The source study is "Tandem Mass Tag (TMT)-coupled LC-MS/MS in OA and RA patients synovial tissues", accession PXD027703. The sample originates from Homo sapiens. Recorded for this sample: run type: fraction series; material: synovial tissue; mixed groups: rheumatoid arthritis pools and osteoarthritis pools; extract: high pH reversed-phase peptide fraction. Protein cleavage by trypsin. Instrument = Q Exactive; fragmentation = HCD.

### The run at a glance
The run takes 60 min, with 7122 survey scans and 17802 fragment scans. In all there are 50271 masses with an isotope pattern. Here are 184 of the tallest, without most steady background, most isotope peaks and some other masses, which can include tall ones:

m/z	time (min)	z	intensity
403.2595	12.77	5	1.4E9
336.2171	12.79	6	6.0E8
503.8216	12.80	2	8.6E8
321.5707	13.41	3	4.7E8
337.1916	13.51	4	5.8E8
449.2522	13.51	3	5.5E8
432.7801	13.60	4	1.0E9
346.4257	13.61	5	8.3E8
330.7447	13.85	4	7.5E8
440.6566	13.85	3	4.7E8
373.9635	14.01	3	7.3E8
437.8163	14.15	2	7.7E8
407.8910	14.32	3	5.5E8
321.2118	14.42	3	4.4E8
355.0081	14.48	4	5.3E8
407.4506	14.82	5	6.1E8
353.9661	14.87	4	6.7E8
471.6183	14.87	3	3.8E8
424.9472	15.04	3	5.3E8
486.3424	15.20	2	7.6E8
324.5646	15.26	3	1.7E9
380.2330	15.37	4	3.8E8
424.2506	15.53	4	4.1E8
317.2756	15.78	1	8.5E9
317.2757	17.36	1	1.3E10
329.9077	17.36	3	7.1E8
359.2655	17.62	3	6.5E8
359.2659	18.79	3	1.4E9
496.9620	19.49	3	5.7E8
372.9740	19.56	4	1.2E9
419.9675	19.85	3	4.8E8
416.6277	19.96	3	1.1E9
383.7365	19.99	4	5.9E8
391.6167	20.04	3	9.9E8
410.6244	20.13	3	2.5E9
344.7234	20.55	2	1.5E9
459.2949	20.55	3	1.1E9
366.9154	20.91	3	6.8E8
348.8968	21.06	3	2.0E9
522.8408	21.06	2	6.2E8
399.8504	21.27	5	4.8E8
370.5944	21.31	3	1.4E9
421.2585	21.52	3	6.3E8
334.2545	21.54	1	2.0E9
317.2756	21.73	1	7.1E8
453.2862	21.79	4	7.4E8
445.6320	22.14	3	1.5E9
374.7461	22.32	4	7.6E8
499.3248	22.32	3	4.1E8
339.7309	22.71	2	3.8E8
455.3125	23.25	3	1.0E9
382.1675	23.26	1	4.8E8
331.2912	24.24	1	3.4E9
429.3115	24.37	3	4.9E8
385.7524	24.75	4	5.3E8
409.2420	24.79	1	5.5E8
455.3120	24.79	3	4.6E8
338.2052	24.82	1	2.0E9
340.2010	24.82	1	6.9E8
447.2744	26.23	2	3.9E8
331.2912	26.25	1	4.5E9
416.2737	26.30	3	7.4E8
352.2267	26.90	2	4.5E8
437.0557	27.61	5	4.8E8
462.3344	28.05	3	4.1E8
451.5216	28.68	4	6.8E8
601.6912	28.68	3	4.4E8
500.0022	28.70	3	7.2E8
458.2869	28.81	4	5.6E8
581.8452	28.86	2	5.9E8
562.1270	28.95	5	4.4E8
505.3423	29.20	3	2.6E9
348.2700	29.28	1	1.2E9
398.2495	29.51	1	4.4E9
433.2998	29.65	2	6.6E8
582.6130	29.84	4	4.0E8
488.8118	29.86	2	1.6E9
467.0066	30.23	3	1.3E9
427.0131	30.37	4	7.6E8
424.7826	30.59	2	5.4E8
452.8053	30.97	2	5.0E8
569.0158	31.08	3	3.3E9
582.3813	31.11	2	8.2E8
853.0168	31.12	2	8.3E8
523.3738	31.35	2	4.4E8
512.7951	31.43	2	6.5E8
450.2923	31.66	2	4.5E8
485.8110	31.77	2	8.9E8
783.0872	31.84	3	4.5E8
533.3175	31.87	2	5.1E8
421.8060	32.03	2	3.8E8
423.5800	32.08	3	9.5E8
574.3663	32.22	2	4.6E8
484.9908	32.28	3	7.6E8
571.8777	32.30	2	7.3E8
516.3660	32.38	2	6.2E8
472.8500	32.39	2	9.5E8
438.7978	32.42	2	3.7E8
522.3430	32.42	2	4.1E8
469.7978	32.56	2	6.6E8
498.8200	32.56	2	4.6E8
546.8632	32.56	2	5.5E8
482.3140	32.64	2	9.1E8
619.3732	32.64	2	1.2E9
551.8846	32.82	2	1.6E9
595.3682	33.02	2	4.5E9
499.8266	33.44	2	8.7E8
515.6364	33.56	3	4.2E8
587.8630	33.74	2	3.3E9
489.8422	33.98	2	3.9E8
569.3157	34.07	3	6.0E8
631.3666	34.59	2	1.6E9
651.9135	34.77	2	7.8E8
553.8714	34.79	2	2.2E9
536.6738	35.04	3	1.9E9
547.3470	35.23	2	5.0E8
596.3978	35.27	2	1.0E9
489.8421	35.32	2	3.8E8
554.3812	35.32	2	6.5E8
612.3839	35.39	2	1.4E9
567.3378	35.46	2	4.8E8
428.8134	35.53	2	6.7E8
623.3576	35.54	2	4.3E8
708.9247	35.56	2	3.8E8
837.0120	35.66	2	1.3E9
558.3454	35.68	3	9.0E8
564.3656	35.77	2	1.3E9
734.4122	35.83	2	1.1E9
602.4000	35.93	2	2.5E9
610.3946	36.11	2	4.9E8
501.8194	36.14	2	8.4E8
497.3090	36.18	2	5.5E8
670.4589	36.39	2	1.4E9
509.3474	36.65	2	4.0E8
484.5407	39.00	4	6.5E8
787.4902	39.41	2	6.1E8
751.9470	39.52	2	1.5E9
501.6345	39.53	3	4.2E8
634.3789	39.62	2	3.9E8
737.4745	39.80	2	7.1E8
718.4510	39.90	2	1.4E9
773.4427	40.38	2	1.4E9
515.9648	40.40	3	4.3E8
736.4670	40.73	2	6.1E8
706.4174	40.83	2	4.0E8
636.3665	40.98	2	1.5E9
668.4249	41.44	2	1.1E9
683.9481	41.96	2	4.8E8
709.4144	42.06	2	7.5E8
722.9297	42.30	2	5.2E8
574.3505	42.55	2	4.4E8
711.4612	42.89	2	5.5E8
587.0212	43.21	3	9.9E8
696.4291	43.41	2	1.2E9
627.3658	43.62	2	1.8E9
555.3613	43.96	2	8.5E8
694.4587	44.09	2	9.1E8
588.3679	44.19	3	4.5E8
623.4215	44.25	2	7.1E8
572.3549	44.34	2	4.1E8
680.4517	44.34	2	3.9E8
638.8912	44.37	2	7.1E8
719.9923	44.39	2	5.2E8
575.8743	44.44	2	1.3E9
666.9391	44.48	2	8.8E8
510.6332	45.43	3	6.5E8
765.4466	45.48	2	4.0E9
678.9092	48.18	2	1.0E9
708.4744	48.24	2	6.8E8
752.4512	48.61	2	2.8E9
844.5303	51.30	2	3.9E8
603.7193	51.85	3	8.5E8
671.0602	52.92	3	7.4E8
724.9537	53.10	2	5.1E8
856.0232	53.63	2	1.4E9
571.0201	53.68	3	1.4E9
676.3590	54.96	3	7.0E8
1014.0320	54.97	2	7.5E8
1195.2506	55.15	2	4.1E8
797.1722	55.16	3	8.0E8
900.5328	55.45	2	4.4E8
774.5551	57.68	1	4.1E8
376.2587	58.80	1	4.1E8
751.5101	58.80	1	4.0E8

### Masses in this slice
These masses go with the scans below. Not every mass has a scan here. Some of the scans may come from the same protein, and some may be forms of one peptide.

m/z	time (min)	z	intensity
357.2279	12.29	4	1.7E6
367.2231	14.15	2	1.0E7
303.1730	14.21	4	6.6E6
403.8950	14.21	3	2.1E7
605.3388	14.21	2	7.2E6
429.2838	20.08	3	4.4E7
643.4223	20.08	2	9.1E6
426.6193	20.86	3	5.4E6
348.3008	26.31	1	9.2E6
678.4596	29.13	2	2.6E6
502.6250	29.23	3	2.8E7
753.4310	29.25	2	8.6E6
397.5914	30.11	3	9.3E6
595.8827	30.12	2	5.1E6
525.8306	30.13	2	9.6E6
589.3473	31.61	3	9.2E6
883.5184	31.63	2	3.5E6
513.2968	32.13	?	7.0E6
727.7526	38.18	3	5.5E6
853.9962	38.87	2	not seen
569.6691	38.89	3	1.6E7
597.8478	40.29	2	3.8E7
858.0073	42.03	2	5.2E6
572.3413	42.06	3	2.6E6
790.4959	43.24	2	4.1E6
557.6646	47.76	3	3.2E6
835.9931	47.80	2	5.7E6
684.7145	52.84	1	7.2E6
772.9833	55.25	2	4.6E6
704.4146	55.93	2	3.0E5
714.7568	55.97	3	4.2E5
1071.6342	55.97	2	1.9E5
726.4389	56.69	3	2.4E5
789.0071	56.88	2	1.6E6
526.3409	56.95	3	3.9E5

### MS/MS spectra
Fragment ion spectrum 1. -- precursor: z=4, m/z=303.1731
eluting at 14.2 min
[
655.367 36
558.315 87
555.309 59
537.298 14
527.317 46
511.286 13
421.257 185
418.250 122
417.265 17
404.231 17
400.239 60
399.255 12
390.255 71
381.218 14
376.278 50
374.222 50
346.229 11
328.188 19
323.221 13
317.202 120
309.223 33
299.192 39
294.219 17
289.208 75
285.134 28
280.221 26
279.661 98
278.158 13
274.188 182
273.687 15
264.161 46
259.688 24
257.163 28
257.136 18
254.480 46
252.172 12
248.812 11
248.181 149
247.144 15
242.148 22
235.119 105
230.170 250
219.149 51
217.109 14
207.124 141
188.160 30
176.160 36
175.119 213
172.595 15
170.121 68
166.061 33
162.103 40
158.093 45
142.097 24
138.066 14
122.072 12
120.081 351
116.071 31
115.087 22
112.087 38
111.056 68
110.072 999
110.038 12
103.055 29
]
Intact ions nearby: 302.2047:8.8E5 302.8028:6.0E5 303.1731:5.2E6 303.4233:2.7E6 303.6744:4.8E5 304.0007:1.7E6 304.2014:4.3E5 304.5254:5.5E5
Assignment: (tmt)-STHPHFVR
Reliability: 99%
Not ruled out: none
From: Myosin-1 (MYH1, P12882) (or a close relative)
Peak identities:
immonium H	110.072
immonium R-NH3	112.087
immonium F	120.081
y1-NH3	158.093
y1	175.119
int HP-CO	207.124
int FV-CO	219.149
tag ion	230.170
int HP	235.119
int FV	247.144
y2-NH3	257.163
y2	274.188
b3 2+	278.158
y4 2+	279.661
int HF	285.134
a1	289.208
b1	317.202
y5 2+	328.188
a2	390.255
b2-H2O	400.239
y3-NH3	404.231
b2	418.250
y3	421.257
a3	527.317
b3-H2O	537.298
b3	555.309
y4	558.315
y5	655.367

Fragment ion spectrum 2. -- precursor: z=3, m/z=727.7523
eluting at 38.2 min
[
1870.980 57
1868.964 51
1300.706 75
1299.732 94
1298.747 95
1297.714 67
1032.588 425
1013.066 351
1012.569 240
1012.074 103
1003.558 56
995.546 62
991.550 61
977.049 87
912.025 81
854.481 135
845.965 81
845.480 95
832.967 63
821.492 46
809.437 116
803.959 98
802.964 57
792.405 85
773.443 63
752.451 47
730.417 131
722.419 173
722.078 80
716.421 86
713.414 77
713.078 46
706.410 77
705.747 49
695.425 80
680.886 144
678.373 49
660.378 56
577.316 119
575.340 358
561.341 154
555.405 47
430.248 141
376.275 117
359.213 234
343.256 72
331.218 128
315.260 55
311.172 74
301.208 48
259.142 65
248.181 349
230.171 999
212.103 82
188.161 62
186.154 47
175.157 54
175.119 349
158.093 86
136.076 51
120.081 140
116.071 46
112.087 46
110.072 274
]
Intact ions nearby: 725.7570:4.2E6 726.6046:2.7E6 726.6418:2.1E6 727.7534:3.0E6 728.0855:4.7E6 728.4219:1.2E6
Assignment: (tmt)-EAFTNK(tmt)PNVFTVVTR
Reliability: 99%
Not ruled out: none
From: Filamin-B (FLNB, O75369)
Peak identities:
immonium R-NH3	112.087
immonium F	120.081
y1-NH3	158.093
y1	175.119
int PN	212.103
tag ion	230.171
y2-NH3	259.142
int PNV	311.172
a1	331.218
b1	359.213
b2	430.248
b6 2+	575.340
b3	577.316
b4	678.373
b8 2+	680.886
y10 2+	695.425
precursor-NH3 3+	722.078
y6	722.419
b9 2+	730.417
y11 2+	752.451
b5	792.405
y12 2+	802.964
b10 2+	803.959
y7	821.492
b11-H2O 2+	845.480
b11-NH3 2+	845.965
b11 2+	854.481
y14 2+	912.025
b14-NH3 2+	995.546
y9	1032.588

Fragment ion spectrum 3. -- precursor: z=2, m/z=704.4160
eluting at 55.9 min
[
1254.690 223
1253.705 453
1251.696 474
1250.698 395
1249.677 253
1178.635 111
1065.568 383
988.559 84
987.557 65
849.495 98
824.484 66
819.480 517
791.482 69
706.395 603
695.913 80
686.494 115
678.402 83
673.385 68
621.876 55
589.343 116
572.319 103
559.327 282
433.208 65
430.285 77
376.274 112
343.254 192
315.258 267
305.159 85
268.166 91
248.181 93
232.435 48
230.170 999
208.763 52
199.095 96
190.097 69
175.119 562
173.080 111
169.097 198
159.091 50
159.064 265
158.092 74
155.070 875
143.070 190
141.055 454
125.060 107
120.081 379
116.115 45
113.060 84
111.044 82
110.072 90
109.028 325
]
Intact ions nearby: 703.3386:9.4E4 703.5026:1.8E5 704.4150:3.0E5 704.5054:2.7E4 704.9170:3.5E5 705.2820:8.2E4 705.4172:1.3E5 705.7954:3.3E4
Assignment: (tmt)-LSEFIPAVFR
Reliability: 99%
Not ruled out: none
From: WASH complex subunit 5 (WASHC5, Q12768)
Peak identities:
immonium F	120.081
y1-NH3	158.092
y1	175.119
tag ion	230.170
int PAV	268.166
y2-NH3	305.159
a1	315.258
b1	343.254
b2	430.285
b3	559.327
y5-NH3	572.319
y5	589.343
a4	678.402
b4	706.395
a5	791.482
b5	819.480
y7	849.495
y9	1065.568

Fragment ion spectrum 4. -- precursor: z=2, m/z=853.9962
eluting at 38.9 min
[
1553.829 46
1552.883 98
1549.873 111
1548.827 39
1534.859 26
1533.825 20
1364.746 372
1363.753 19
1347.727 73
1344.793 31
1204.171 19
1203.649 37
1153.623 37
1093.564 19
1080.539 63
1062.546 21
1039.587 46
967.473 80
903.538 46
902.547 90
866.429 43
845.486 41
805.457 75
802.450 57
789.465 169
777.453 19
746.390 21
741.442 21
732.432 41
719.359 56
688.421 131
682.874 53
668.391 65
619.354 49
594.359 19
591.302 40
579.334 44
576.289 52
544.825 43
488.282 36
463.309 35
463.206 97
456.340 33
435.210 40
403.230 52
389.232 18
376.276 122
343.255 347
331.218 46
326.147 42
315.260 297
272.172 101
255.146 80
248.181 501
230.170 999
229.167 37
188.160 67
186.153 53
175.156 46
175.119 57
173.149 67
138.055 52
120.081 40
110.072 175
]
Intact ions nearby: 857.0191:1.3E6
Assignment: (tmt)-LPNNHIGISFIPR
Reliability: 99%
Not ruled out: none
From: Filamin-B (FLNB, O75369)
Peak identities:
immonium H	110.072
immonium F	120.081
y1	175.119
tag ion	230.170
y2-NH3	255.146
y2	272.172
a1	315.260
int PNN	326.147
b1	343.255
int PNNH	463.206
b7 2+	488.282
b8 2+	544.825
int PNNHI	576.289
b9-H2O 2+	579.334
y5	619.354
b4	668.391
y12 2+	682.874
y6	732.432
a5	777.453
y7	789.465
b5	805.457
precursor-NH3 2+	845.486
y8	902.547
y12-NH3	1347.727
y12	1364.746

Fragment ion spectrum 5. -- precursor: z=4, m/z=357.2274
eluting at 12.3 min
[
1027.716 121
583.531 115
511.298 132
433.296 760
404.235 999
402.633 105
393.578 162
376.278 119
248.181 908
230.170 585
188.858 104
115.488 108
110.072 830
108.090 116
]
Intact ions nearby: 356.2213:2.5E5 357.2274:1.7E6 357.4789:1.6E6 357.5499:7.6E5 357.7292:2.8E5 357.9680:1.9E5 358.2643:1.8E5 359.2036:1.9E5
Assignment: unknown

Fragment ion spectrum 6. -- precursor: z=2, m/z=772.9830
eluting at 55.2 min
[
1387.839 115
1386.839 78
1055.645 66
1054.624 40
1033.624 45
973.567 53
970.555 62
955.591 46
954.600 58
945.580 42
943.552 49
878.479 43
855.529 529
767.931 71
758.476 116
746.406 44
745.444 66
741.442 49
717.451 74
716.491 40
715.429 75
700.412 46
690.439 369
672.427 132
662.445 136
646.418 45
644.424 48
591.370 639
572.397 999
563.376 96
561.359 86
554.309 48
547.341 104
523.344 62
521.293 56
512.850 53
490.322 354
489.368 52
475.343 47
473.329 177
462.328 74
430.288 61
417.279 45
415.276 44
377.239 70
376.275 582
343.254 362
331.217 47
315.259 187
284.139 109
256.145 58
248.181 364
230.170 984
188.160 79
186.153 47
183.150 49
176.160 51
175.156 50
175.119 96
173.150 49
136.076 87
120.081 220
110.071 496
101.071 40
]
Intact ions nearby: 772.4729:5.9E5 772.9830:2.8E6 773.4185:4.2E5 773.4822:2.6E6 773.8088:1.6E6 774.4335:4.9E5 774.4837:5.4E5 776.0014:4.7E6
Assignment: (tmt)-LFTVPWPVK(tmt)
Reliability: 99%
Not ruled out: none
From: Alpha-ketoglutarate-dependent dioxygenase FTO (FTO, Q9C0B1)
Peak identities:
immonium F	120.081
tag ion	230.170
int PW-CO	256.145
int PW	284.139
a1	315.259
b1	343.254
y1	376.275
a2	462.328
y2	475.343
b2	490.322
a3	563.376
y3	572.397
b3	591.370
a4	662.445
b4-H2O	672.427
b4	690.439
y4	758.476
y5	855.529
a6	945.580
y6	954.600
b6	973.567
y7	1055.645

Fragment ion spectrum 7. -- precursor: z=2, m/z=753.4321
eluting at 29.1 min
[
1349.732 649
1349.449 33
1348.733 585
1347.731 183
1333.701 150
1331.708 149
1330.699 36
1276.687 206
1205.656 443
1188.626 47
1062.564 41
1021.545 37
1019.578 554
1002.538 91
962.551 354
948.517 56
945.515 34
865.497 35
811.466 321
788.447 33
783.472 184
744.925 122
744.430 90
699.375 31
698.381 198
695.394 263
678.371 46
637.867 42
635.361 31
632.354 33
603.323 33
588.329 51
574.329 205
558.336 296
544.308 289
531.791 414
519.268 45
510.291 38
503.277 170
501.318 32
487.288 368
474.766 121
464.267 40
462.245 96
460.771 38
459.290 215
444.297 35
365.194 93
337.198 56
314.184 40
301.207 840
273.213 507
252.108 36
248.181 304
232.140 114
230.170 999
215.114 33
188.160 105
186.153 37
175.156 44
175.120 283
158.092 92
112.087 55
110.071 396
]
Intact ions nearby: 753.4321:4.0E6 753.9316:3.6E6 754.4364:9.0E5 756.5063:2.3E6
Assignment: (tmt)-AWGPGLHGGIVGR
Reliability: 99%
Not ruled out: none
From: Filamin-B (FLNB, O75369)
Peak identities:
immonium H	110.071
immonium R-NH3	112.087
y1-NH3	158.092
y1	175.120
y2-NH3	215.114
tag ion	230.170
y2	232.140
int HGG	252.108
a1	273.213
b1	301.207
y3-NH3	314.184
int GLHG	365.194
y4	444.297
a2	459.290
int PGLHG	462.245
b7 2+	474.766
b2	487.288
y5	501.318
b8 2+	503.277
y11 2+	510.291
int PGLHGG	519.268
b9 2+	531.791
b3	544.308
y6	558.336
b10 2+	588.329
y12 2+	603.323
b11 2+	637.867
y7-NH3	678.371
y7	695.394
b5	698.381
precursor-H2O 2+	744.430
precursor-NH3 2+	744.925
a6	783.472
b6	811.466
y9	865.497
b7	948.517
y10	962.551
y11-NH3	1002.538
y11	1019.578
b9	1062.564
y12-NH3	1188.626
y12	1205.656

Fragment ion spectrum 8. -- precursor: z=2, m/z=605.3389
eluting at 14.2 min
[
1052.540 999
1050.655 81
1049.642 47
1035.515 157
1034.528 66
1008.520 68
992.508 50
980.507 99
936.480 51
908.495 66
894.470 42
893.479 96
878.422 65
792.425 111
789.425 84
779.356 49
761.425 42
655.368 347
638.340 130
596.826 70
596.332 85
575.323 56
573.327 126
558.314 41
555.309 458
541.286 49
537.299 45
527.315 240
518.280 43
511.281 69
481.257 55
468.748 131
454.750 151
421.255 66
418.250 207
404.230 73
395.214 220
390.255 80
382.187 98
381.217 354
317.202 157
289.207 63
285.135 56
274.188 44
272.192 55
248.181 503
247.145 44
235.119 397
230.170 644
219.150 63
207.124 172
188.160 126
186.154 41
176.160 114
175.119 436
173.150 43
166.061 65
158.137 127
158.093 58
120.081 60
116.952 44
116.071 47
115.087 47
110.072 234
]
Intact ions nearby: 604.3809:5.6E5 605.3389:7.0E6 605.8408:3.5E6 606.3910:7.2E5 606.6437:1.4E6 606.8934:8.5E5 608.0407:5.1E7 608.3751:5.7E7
The same neutral mass as scan 1, at another charge and at about the same time. The peaks in common include scan 1's b1, b2, b3, y1, y2, y3, y4 and y5.
Assignment: (tmt)-STHPHFVR
Reliability: 99%
Not ruled out: none
From: Myosin-1 (MYH1, P12882) (or a close relative)
Peak identities:
immonium H	110.072
immonium F	120.081
y1-NH3	158.093
y1	175.119
int HP-CO	207.124
int FV-CO	219.150
tag ion	230.170
int HP	235.119
int FV	247.145
y2	274.188
int HF	285.135
a1	289.207
b1	317.202
int PHF	382.187
a2	390.255
b5 2+	395.214
y3-NH3	404.230
b2	418.250
y3	421.255
b6 2+	468.748
int PHFV	481.257
b7 2+	518.280
a3	527.315
b3-H2O	537.299
y4-NH3	541.286
b3	555.309
y4	558.314
precursor-H2O 2+	596.332
precursor-NH3 2+	596.826
y5-NH3	638.340
y5	655.368
a5	761.425
b5	789.425
y6	792.425
y7	893.479

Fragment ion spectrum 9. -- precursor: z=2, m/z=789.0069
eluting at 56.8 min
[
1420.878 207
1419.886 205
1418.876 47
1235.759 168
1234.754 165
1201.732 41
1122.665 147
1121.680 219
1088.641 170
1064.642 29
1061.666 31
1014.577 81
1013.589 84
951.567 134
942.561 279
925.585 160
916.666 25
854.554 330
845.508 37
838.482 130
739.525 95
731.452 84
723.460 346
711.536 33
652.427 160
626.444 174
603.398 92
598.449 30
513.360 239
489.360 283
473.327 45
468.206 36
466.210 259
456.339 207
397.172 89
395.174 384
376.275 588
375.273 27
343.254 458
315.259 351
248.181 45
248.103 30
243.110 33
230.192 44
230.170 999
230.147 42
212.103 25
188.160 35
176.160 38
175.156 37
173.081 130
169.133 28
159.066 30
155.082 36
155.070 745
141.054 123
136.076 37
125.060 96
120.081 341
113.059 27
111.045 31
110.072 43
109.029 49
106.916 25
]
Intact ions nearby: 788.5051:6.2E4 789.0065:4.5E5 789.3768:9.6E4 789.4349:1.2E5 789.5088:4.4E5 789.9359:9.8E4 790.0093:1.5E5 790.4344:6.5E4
Assignment: (tmt)-ILGLLDAYLK(tmt)
Reliability: 99%
Not ruled out: none
From: Elongation factor 1-gamma (EEF1G, P26641)
Peak identities:
immonium Y	136.076
tag ion	230.170
a1	315.259
b1	343.254
y1	376.275
b2	456.339
y2	489.360
b3	513.360
a4	598.449
b4	626.444
y3	652.427
a5	711.536
y4	723.460
b5	739.525
y5	838.482
b6	854.554
b7	925.585
y6	951.567
y7	1064.642
b8	1088.641
y8	1121.680
b9	1201.732
y9	1234.754
y9 isotope	1235.759

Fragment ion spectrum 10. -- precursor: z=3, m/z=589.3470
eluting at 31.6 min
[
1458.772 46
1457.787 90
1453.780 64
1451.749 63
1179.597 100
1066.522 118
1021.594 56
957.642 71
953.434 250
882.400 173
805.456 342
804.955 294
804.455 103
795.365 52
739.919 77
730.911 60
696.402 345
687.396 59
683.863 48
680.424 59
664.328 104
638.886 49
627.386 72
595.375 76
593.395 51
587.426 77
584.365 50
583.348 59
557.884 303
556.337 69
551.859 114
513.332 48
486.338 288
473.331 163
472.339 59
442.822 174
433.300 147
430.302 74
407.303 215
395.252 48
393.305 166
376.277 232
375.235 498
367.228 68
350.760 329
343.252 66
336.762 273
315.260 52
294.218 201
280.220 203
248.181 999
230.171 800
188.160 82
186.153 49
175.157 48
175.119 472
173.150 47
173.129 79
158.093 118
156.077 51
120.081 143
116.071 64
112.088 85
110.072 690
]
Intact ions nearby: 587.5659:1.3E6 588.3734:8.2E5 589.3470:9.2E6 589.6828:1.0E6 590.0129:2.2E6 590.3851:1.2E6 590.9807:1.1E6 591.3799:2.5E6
Assignment: (tmt)-K(tmt)LIASMSSDSLR
Reliability: 99%
Not ruled out: none
From: Coagulation factor XIII A chain (F13A1, P00488)
Peak identities:
immonium R-NH3	112.088
y1-NH3	158.093
y1	175.119
tag ion	230.171
b1 2+	294.218
b2 2+	350.760
y3	375.235
b3 2+	407.303
b4 2+	442.822
b5 2+	486.338
b6 2+	551.859
precursor-H2O 3+	583.348
b1	587.426
b7 2+	595.375
b8 2+	638.886
y6	664.328
b9-H2O 2+	687.396
b9 2+	696.402
b10-H2O 2+	730.911
b10 2+	739.919
y7	795.365
y8	882.400
y9	953.434
y10	1066.522
y11	1179.597

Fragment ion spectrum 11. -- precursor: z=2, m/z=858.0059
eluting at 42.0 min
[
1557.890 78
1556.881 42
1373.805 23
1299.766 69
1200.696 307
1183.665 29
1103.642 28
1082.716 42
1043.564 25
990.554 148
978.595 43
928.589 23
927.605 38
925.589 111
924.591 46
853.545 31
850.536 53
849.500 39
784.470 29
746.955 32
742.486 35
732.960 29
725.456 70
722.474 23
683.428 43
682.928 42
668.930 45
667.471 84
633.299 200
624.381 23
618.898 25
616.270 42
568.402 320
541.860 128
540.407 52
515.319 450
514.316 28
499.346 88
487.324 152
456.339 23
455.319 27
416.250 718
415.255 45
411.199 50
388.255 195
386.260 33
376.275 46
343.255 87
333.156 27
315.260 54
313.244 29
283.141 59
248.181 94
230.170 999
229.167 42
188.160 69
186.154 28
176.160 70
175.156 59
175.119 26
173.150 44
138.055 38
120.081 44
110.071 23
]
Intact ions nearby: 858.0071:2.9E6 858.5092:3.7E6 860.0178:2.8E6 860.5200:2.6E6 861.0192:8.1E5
Assignment: (tmt)-WVPIK(tmt)PGQQGF
Reliability: 99%
Not ruled out: none
From: Ena/VASP-like protein (EVL, Q9UI08)
Peak identities:
immonium F	120.081
tag ion	230.170
int PGQ	283.141
y3-H2O	333.156
a1	388.255
int PGQQ	411.199
b1	416.250
int K(tmt)P	455.319
a2	487.324
b2	515.319
b5 2+	541.860
int PIK(tmt)	568.402
y6-NH3	616.270
b7 2+	618.898
y6	633.299
int VPIK(tmt)	667.471
b8 2+	682.928
b8 2+ isotope	683.428
int PIK(tmt)PG	722.474
b4	725.456
b9 2+	746.955
precursor-NH3 2+	849.500
int PIK(tmt)PGQ	850.536
y7	990.554
b5	1082.716
y8	1103.642
y9-NH3	1183.665
y9	1200.696
y10	1299.766

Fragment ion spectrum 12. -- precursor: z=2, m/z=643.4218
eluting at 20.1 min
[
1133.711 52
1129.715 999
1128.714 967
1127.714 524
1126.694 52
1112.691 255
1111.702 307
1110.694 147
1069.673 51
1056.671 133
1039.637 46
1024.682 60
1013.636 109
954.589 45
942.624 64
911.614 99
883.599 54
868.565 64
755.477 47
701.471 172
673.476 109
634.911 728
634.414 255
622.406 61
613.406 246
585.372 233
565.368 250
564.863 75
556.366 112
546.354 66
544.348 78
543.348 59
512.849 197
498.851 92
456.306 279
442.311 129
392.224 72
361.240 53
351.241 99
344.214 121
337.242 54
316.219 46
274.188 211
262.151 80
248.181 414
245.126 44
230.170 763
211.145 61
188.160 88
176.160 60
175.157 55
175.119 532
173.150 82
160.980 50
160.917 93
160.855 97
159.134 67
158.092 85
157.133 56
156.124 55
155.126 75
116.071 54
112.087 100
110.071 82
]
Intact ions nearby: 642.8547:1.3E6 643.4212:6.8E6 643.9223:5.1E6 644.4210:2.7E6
Assignment: (tmt)-NK(tmt)PLISR
Reliability: 95%
Not ruled out: none
From: Plasma membrane calcium-transporting ATPase 4 (ATP2B4, P23634) (or a close relative)
Peak identities:
immonium R-NH3	112.087
y1-NH3	158.092
y1	175.119
tag ion	230.170
y2-NH3	245.126
y2	262.151
a1	316.219
b1	344.214
b4 2+	456.306
b5 2+	512.849
b6 2+	556.366
y5	585.372
precursor-H2O 2+	634.414
precursor-NH3 2+	634.911
a2	673.476
b2	701.471
b4	911.614
y6	942.624
b5	1024.682

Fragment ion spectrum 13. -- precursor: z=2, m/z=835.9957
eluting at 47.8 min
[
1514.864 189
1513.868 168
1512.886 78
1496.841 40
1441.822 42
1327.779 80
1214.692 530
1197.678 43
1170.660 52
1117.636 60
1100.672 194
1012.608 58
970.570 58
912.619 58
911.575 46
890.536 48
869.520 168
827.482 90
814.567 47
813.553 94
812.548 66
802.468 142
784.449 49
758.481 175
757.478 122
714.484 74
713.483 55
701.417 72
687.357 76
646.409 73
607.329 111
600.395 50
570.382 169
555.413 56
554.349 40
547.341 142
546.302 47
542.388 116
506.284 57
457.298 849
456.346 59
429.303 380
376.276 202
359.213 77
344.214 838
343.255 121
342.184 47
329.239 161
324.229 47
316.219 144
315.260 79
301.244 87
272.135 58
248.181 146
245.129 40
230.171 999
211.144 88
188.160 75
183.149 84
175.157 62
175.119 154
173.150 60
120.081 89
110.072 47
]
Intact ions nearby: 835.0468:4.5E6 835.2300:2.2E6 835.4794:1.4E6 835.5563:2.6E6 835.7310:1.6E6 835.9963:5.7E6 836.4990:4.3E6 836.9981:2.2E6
Assignment: (tmt)-NLPFTPILASVNR
Reliability: 99%
Not ruled out: none
From: Choline transporter-like protein 1 (SLC44A1, Q8WWI5)
Peak identities:
immonium F	120.081
y1	175.119
int LP-CO	183.149
int LP	211.144
tag ion	230.171
int PF	245.129
y2-NH3	272.135
a1	316.219
int PIL	324.229
b1	344.214
a2	429.303
b2	457.298
y5	546.302
b3	554.349
b4	701.417
b5-H2O	784.449
b5	802.468
precursor-NH3 2+	827.482
y8	869.520
y9	970.570
b7	1012.608
y10	1117.636
y11-NH3	1197.678
y11	1214.692
y12	1327.779
Likely also present: (tmt)-VQIPIMLVGNK(tmt) [z=2] - y1 376.276, y3 547.341, b3 570.382, y4 646.409, y6 890.536, y8 1100.672

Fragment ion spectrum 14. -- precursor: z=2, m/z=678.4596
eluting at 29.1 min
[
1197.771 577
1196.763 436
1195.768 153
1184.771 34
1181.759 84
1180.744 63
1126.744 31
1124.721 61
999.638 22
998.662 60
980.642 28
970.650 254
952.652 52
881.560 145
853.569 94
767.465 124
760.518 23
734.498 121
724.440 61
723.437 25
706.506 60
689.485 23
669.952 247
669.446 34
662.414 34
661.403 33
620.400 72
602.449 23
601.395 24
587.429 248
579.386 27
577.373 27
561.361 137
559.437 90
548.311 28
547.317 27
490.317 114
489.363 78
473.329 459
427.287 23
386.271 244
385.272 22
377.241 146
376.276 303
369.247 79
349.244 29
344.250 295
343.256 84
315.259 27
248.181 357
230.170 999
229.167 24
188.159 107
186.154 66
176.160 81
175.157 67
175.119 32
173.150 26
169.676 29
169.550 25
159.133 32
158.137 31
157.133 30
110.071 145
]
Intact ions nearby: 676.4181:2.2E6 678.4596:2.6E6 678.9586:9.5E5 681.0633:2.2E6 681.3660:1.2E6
Assignment: (tmt)-RPLASIIK(tmt)
Reliability: 99%
Not ruled out: none
From: Engulfment and cell motility protein 2 (ELMO2, Q96JJ3)
Peak identities:
tag ion	230.170
y1	376.276
b1	386.271
y2	489.363
b3-NH3	579.386
y3	602.449
precursor-H2O 2+	669.446
precursor-NH3 2+	669.952
y4	689.485
y5	760.518
y7-H2O	952.652
y7	970.650
b7	980.642

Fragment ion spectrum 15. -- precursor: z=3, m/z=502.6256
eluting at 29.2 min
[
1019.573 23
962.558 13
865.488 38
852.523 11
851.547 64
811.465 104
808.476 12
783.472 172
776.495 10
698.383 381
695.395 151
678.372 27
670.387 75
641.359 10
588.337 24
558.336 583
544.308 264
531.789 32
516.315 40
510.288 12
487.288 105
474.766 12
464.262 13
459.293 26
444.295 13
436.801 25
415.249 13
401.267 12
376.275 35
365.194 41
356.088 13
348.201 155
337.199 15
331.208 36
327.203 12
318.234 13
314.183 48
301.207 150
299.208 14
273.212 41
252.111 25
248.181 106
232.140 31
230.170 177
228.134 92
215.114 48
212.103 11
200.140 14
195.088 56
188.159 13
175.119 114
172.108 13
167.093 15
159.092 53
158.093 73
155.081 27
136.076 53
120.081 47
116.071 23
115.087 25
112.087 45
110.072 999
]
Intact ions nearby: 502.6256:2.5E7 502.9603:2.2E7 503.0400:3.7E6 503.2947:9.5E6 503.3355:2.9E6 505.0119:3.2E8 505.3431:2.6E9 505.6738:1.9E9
The same neutral mass as scan 7, in a different charge state and at about the same time. Recurring here: that scan's y1, y2, y4, y6, y7, y10, y11 and y11 2+.
Assignment: (tmt)-AWGPGLHGGIVGR
Reliability: 99%
Not ruled out: none
From: Filamin-B (FLNB, O75369)
Peak identities:
immonium H	110.072
immonium R-NH3	112.087
int GP	155.081
y1-NH3	158.093
immonium W	159.092
int HG-CO	167.093
y1	175.119
int HG	195.088
int GPG	212.103
y2-NH3	215.114
int GGI	228.134
tag ion	230.170
y2	232.140
int HGG	252.111
a1	273.212
b1	301.207
y3-NH3	314.183
int GGIV	327.203
y3	331.208
y7 2+	348.201
int GLHG	365.194
y4	444.295
a2	459.293
b7 2+	474.766
b2	487.288
y11 2+	510.288
a3	516.315
b9 2+	531.789
b3	544.308
y6	558.336
b10 2+	588.337
b4	641.359
a5	670.387
y7-NH3	678.372
y7	695.395
b5	698.383
a6	783.472
y8	808.476
b6	811.465
y10	962.558
y11	1019.573

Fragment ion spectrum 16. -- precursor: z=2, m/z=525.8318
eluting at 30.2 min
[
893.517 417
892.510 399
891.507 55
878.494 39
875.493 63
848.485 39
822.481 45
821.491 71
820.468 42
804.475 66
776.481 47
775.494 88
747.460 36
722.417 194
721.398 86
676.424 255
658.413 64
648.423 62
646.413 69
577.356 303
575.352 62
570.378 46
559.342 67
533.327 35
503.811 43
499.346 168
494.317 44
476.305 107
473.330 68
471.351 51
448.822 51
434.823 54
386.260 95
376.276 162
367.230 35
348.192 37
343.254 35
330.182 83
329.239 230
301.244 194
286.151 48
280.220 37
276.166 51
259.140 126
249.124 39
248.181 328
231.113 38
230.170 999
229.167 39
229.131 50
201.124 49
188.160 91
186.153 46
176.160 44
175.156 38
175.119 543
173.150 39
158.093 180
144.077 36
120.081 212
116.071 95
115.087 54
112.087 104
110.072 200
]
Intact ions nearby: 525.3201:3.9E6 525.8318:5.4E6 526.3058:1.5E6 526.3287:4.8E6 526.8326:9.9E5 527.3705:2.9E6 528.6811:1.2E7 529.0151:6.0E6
Assignment: (tmt)-VFTVVTR
Reliability: 99%
Not ruled out: none
From: Filamin-B (FLNB, O75369)
Peak identities:
immonium R-NH3	112.087
immonium F	120.081
y1-NH3	158.093
y1	175.119
tag ion	230.170
y2-NH3	259.140
y2	276.166
a1	301.244
b1	329.239
int FTV-H2O	330.182
int FTV	348.192
b2	476.305
b3-H2O	559.342
y5	575.352
b3	577.356
b4-H2O	658.413
b4	676.424
y6	722.417
b5	775.494

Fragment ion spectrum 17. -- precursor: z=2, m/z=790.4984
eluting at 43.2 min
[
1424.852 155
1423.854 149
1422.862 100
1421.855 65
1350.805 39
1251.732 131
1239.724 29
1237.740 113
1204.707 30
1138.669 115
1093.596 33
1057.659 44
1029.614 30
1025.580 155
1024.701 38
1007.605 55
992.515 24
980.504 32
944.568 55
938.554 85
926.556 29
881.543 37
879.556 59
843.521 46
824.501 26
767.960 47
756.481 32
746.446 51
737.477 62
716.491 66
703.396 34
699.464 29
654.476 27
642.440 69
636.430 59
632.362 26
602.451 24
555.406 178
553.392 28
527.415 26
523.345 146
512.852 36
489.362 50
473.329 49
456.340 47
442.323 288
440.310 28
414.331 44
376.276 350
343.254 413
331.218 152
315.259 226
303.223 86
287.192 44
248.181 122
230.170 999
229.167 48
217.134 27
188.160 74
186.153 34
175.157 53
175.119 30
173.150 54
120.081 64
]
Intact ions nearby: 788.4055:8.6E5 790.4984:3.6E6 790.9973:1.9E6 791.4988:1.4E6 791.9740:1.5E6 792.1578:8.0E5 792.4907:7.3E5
Assignment: (tmt)-IVLSGGSTLFK(tmt)
Reliability: 99%
Not ruled out: none
From: Alpha-centractin (ACTR1A, P61163) (or a close relative)
Peak identities:
immonium F	120.081
tag ion	230.170
a1	315.259
b1	343.254
y1	376.276
a2	414.331
b2	442.323
y2	523.345
a3	527.415
b3	555.406
y3	636.430
b4	642.440
b5	699.464
y4	737.477
b6	756.481
y5	824.501
b7	843.521
y6	881.543
b8-H2O	926.556
y7	938.554
b8	944.568
y8	1025.580
b9	1057.659
y9	1138.669
b10	1204.707
y10	1237.740

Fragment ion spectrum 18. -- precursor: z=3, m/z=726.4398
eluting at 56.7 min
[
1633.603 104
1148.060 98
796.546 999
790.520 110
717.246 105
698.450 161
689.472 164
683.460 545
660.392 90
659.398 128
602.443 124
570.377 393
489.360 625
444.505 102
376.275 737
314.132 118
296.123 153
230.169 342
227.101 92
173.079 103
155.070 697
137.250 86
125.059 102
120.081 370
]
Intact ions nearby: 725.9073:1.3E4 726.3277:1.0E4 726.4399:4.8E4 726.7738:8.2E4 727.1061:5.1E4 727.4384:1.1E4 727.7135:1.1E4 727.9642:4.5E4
Assignment: (tmt)-VLQIIPESMFTSLLK(tmt)
Reliability: 99%
Not ruled out: none
From: WASH complex subunit 5 (WASHC5, Q12768)
Peak identities:
immonium F	120.081
int PE	227.101
tag ion	230.169
int PES-H2O	296.123
int PES	314.132
y1	376.275
y2	489.360
b3	570.377
y3	602.443
b4	683.460
y4	689.472
y5	790.520
b5	796.546

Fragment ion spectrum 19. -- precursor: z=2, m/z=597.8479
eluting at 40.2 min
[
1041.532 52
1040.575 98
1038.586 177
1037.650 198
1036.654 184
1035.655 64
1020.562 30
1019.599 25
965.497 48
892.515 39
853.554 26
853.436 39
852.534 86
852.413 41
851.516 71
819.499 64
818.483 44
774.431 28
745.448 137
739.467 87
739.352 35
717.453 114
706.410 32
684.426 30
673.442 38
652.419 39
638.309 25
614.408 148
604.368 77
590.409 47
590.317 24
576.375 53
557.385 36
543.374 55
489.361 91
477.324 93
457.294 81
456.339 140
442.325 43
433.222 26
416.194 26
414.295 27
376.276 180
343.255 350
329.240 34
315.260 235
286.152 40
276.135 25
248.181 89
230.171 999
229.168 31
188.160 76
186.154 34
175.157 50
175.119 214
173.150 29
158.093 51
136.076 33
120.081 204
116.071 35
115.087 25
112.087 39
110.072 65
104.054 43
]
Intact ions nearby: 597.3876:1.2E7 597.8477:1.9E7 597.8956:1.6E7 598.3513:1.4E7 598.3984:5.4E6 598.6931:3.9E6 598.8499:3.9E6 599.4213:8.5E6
Assignment: (tmt)-LITGMFQR
Reliability: 99%
Not ruled out: none
From: Elongation factor 1-gamma (EEF1G, P26641)
Peak identities:
immonium M	104.054
immonium R-NH3	112.087
immonium F	120.081
y1-NH3	158.093
y1	175.119
tag ion	230.171
y2-NH3	286.152
a1	315.260
b1	343.255
y3-NH3	433.222
b2	456.339
b3	557.385
b4	614.408
y5	638.309
a5	717.453
y6	739.352
b5	745.448
b6	892.515

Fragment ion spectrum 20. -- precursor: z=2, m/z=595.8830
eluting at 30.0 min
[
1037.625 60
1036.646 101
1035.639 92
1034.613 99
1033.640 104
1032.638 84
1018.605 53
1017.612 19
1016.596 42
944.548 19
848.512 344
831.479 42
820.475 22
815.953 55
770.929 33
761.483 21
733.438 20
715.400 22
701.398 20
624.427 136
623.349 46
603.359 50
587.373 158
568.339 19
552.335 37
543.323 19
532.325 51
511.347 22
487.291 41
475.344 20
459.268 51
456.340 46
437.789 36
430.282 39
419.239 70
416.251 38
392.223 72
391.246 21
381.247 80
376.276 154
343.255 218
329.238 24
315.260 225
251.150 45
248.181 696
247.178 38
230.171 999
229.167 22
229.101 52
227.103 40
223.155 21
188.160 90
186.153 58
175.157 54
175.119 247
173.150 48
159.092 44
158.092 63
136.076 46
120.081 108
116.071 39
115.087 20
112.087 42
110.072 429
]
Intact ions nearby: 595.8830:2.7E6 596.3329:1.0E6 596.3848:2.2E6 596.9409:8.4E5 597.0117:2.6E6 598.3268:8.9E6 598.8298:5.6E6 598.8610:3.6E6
Assignment: (tmt)-LPALHIAAR
Reliability: 98%
Not ruled out: none
From: Ankyrin-1 (ANK1, P16157) (or a close relative)
Peak identities:
immonium H	110.072
immonium R-NH3	112.087
y1-NH3	158.092
y1	175.119
tag ion	230.171
a1	315.260
b1	343.255
b5 2+	381.247
y8-NH3 2+	416.251
int PALH	419.239
y4	430.282
b6 2+	437.789
b3	511.347
int PALHI	532.325
precursor-NH3 2+	587.373
int PALHIA	603.359
b4	624.427
b5	761.483
y8-NH3	831.479
y8	848.512

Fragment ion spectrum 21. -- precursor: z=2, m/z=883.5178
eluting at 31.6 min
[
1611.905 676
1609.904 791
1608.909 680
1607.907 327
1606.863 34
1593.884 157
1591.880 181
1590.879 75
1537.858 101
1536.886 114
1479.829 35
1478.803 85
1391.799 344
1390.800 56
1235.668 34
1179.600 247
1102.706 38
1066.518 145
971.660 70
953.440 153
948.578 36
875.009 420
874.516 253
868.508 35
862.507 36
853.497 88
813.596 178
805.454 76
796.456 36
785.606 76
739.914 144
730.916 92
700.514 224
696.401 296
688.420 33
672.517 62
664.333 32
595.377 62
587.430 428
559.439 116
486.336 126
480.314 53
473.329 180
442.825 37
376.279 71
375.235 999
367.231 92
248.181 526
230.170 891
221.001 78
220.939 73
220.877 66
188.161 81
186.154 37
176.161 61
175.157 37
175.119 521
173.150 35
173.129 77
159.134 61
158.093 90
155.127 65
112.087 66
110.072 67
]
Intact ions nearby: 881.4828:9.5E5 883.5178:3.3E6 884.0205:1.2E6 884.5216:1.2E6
Same neutral mass as scan 10, at another charge and at about the same time. Recurring here: scan 10's b9 2+, b10 2+, y1, y3, y6, y9, y10 and y11.
Assignment: (tmt)-K(tmt)LIASMSSDSLR
Reliability: 99%
Not ruled out: none
From: Coagulation factor XIII A chain (F13A1, P00488)
Peak identities:
immonium R-NH3	112.087
y1-NH3	158.093
y1	175.119
tag ion	230.170
y3	375.235
a1	559.439
b1	587.430
b7 2+	595.377
y6	664.333
a2	672.517
b9 2+	696.401
b2	700.514
b10-H2O 2+	730.916
b10 2+	739.914
a3	785.606
b11 2+	796.456
b3	813.596
precursor-H2O 2+	874.516
precursor-NH3 2+	875.009
y9	953.440
b5	971.660
y10	1066.518
b6	1102.706
y11	1179.600
b9	1391.799

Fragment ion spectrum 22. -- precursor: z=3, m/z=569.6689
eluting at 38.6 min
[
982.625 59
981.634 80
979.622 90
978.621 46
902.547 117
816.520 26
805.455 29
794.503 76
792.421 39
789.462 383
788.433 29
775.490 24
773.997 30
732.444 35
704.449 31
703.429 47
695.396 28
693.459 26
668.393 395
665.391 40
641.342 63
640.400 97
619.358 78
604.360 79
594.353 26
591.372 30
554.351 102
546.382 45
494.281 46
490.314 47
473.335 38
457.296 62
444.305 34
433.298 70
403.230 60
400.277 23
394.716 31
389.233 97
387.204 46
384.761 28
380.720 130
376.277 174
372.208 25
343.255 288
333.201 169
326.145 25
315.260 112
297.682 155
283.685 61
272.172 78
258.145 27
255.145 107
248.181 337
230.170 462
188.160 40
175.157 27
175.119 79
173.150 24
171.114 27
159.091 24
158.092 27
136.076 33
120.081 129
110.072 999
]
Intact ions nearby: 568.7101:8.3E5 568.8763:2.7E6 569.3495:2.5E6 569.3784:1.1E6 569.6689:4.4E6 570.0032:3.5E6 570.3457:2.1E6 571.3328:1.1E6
Same neutral mass as scan 4, in a different charge state and at about the same time. Recurring here: scan 4's b4, b5, y1, y2, y5, y6, y7 and y8.
Assignment: (tmt)-LPNNHIGISFIPR
Reliability: 99%
Not ruled out: none
From: Filamin-B (FLNB, O75369)
Peak identities:
immonium H	110.072
immonium F	120.081
y1-NH3	158.092
int IG	171.114
y1	175.119
tag ion	230.170
y2-NH3	255.145
int GIS	258.145
y2	272.172
a1	315.260
int PNN	326.145
b1	343.255
b5-NH3 2+	394.716
b5 2+	403.230
b3	554.351
y5	619.358
a4	640.400
b4	668.393
y6	732.444
b5-NH3	788.433
y7	789.462
b5	805.455
y8	902.547

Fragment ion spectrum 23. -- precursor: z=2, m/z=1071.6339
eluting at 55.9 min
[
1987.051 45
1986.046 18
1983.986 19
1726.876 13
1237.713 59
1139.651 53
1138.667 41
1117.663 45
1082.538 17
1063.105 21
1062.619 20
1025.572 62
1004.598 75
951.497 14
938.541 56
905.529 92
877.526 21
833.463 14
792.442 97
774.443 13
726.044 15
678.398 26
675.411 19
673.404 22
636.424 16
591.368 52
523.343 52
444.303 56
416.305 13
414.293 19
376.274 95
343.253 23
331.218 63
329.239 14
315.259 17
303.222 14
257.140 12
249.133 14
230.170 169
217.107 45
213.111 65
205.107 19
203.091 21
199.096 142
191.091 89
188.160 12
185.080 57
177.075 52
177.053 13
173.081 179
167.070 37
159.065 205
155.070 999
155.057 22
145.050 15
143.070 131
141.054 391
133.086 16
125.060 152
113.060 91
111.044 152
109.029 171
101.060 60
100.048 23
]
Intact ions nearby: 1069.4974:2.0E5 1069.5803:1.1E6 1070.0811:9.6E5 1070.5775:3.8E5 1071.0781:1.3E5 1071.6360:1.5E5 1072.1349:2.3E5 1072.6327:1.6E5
Relative to scan 17, this peptide measures about 562.27 Da heavier. The peaks in common include that scan's y1, y2, y3, y7, y8, y9 and y10. Shifted by that mass: that scan's b1 to 905.529 (b6 here), b2 to 1004.598 (b7 here), b3 to 1117.663 (b8 here).
Assignment: (tmt)-TLFSNIVLSGGSTLFK(tmt)
Reliability: 99%
Not ruled out: none
From: Alpha-centractin (ACTR1A, P61163)
Peak identities:
tag ion	230.170
a1	303.222
b1	331.218
y1	376.274
a2	416.305
b2	444.303
y2	523.343
b3	591.368
y3	636.424
b4	678.398
b5-H2O	774.443
b5	792.442
a6	877.526
b6	905.529
y7	938.541
b7	1004.598
y8	1025.572
precursor-H2O 2+	1062.619
precursor-NH3 2+	1063.105
b8	1117.663
y9	1138.667
y10	1237.713

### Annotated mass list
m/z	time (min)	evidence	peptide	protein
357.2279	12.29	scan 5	not assigned	-
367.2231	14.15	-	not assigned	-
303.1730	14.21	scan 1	(tmt)-STHPHFVR	MYH1 (or a close relative)
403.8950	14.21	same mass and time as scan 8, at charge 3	(tmt)-STHPHFVR	MYH1 (or a close relative)
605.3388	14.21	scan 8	(tmt)-STHPHFVR	MYH1 (or a close relative)
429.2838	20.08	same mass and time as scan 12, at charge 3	(tmt)-NK(tmt)PLISR	ATP2B4 (or a close relative)
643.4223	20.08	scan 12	(tmt)-NK(tmt)PLISR	ATP2B4 (or a close relative)
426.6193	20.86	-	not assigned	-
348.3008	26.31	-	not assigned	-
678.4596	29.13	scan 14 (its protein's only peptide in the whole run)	(tmt)-RPLASIIK(tmt)	ELMO2 (rests on one peptide)
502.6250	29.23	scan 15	(tmt)-AWGPGLHGGIVGR	FLNB
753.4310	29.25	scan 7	(tmt)-AWGPGLHGGIVGR	FLNB
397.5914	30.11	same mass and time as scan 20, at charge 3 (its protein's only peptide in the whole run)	(tmt)-LPALHIAAR	ANK1 (or a close relative) (rests on one peptide)
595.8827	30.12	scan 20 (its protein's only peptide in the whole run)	(tmt)-LPALHIAAR	ANK1 (or a close relative) (rests on one peptide)
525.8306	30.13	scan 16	(tmt)-VFTVVTR	FLNB
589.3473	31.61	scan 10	(tmt)-K(tmt)LIASMSSDSLR	F13A1
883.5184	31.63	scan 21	(tmt)-K(tmt)LIASMSSDSLR	F13A1
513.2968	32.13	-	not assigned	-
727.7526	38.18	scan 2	(tmt)-EAFTNK(tmt)PNVFTVVTR	FLNB
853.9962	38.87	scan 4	(tmt)-LPNNHIGISFIPR	FLNB
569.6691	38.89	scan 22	(tmt)-LPNNHIGISFIPR	FLNB
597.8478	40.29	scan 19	(tmt)-LITGMFQR	EEF1G
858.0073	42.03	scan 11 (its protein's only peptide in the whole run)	(tmt)-WVPIK(tmt)PGQQGF	EVL (rests on one peptide)
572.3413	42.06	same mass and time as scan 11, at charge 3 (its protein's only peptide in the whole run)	(tmt)-WVPIK(tmt)PGQQGF	EVL (rests on one peptide)
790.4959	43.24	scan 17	(tmt)-IVLSGGSTLFK(tmt)	ACTR1A (or a close relative)
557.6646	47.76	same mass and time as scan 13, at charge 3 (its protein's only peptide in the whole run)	(tmt)-NLPFTPILASVNR	SLC44A1 (rests on one peptide)
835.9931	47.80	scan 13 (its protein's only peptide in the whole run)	(tmt)-NLPFTPILASVNR	SLC44A1 (rests on one peptide)
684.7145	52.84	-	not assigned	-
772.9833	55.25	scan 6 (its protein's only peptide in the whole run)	(tmt)-LFTVPWPVK(tmt)	FTO (rests on one peptide)
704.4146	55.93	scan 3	(tmt)-LSEFIPAVFR	WASHC5
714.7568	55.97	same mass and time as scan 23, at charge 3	(tmt)-TLFSNIVLSGGSTLFK(tmt)	ACTR1A
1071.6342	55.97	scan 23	(tmt)-TLFSNIVLSGGSTLFK(tmt)	ACTR1A
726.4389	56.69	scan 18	(tmt)-VLQIIPESMFTSLLK(tmt)	WASHC5
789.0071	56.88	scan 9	(tmt)-ILGLLDAYLK(tmt)	EEF1G
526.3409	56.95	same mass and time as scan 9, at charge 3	(tmt)-ILGLLDAYLK(tmt)	EEF1G

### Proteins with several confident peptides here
- Scans 2, 4, 7, 15, 16 and 22: 4 peptides of Filamin-B (FLNB, O75369). These scans cover residues 554-566, 1340-1354 and 1957-1969 of its 2602 residues.
- Scans 3 and 18: 2 peptides of WASH complex subunit 5 (WASHC5, Q12768). These scans cover residues 32-41 and 626-640 of its 1159 residues.
- Scans 9 and 19: 2 peptides of Elongation factor 1-gamma (EEF1G, P26641). These scans cover residues 138-147 and 341-348 of its 437 residues.
- Scans 17 and 23: 2 peptides of Alpha-centractin (ACTR1A, P61163). These scans cover residues 293-308 of its 376 residues. 1 of the peptides could also come from a close relative.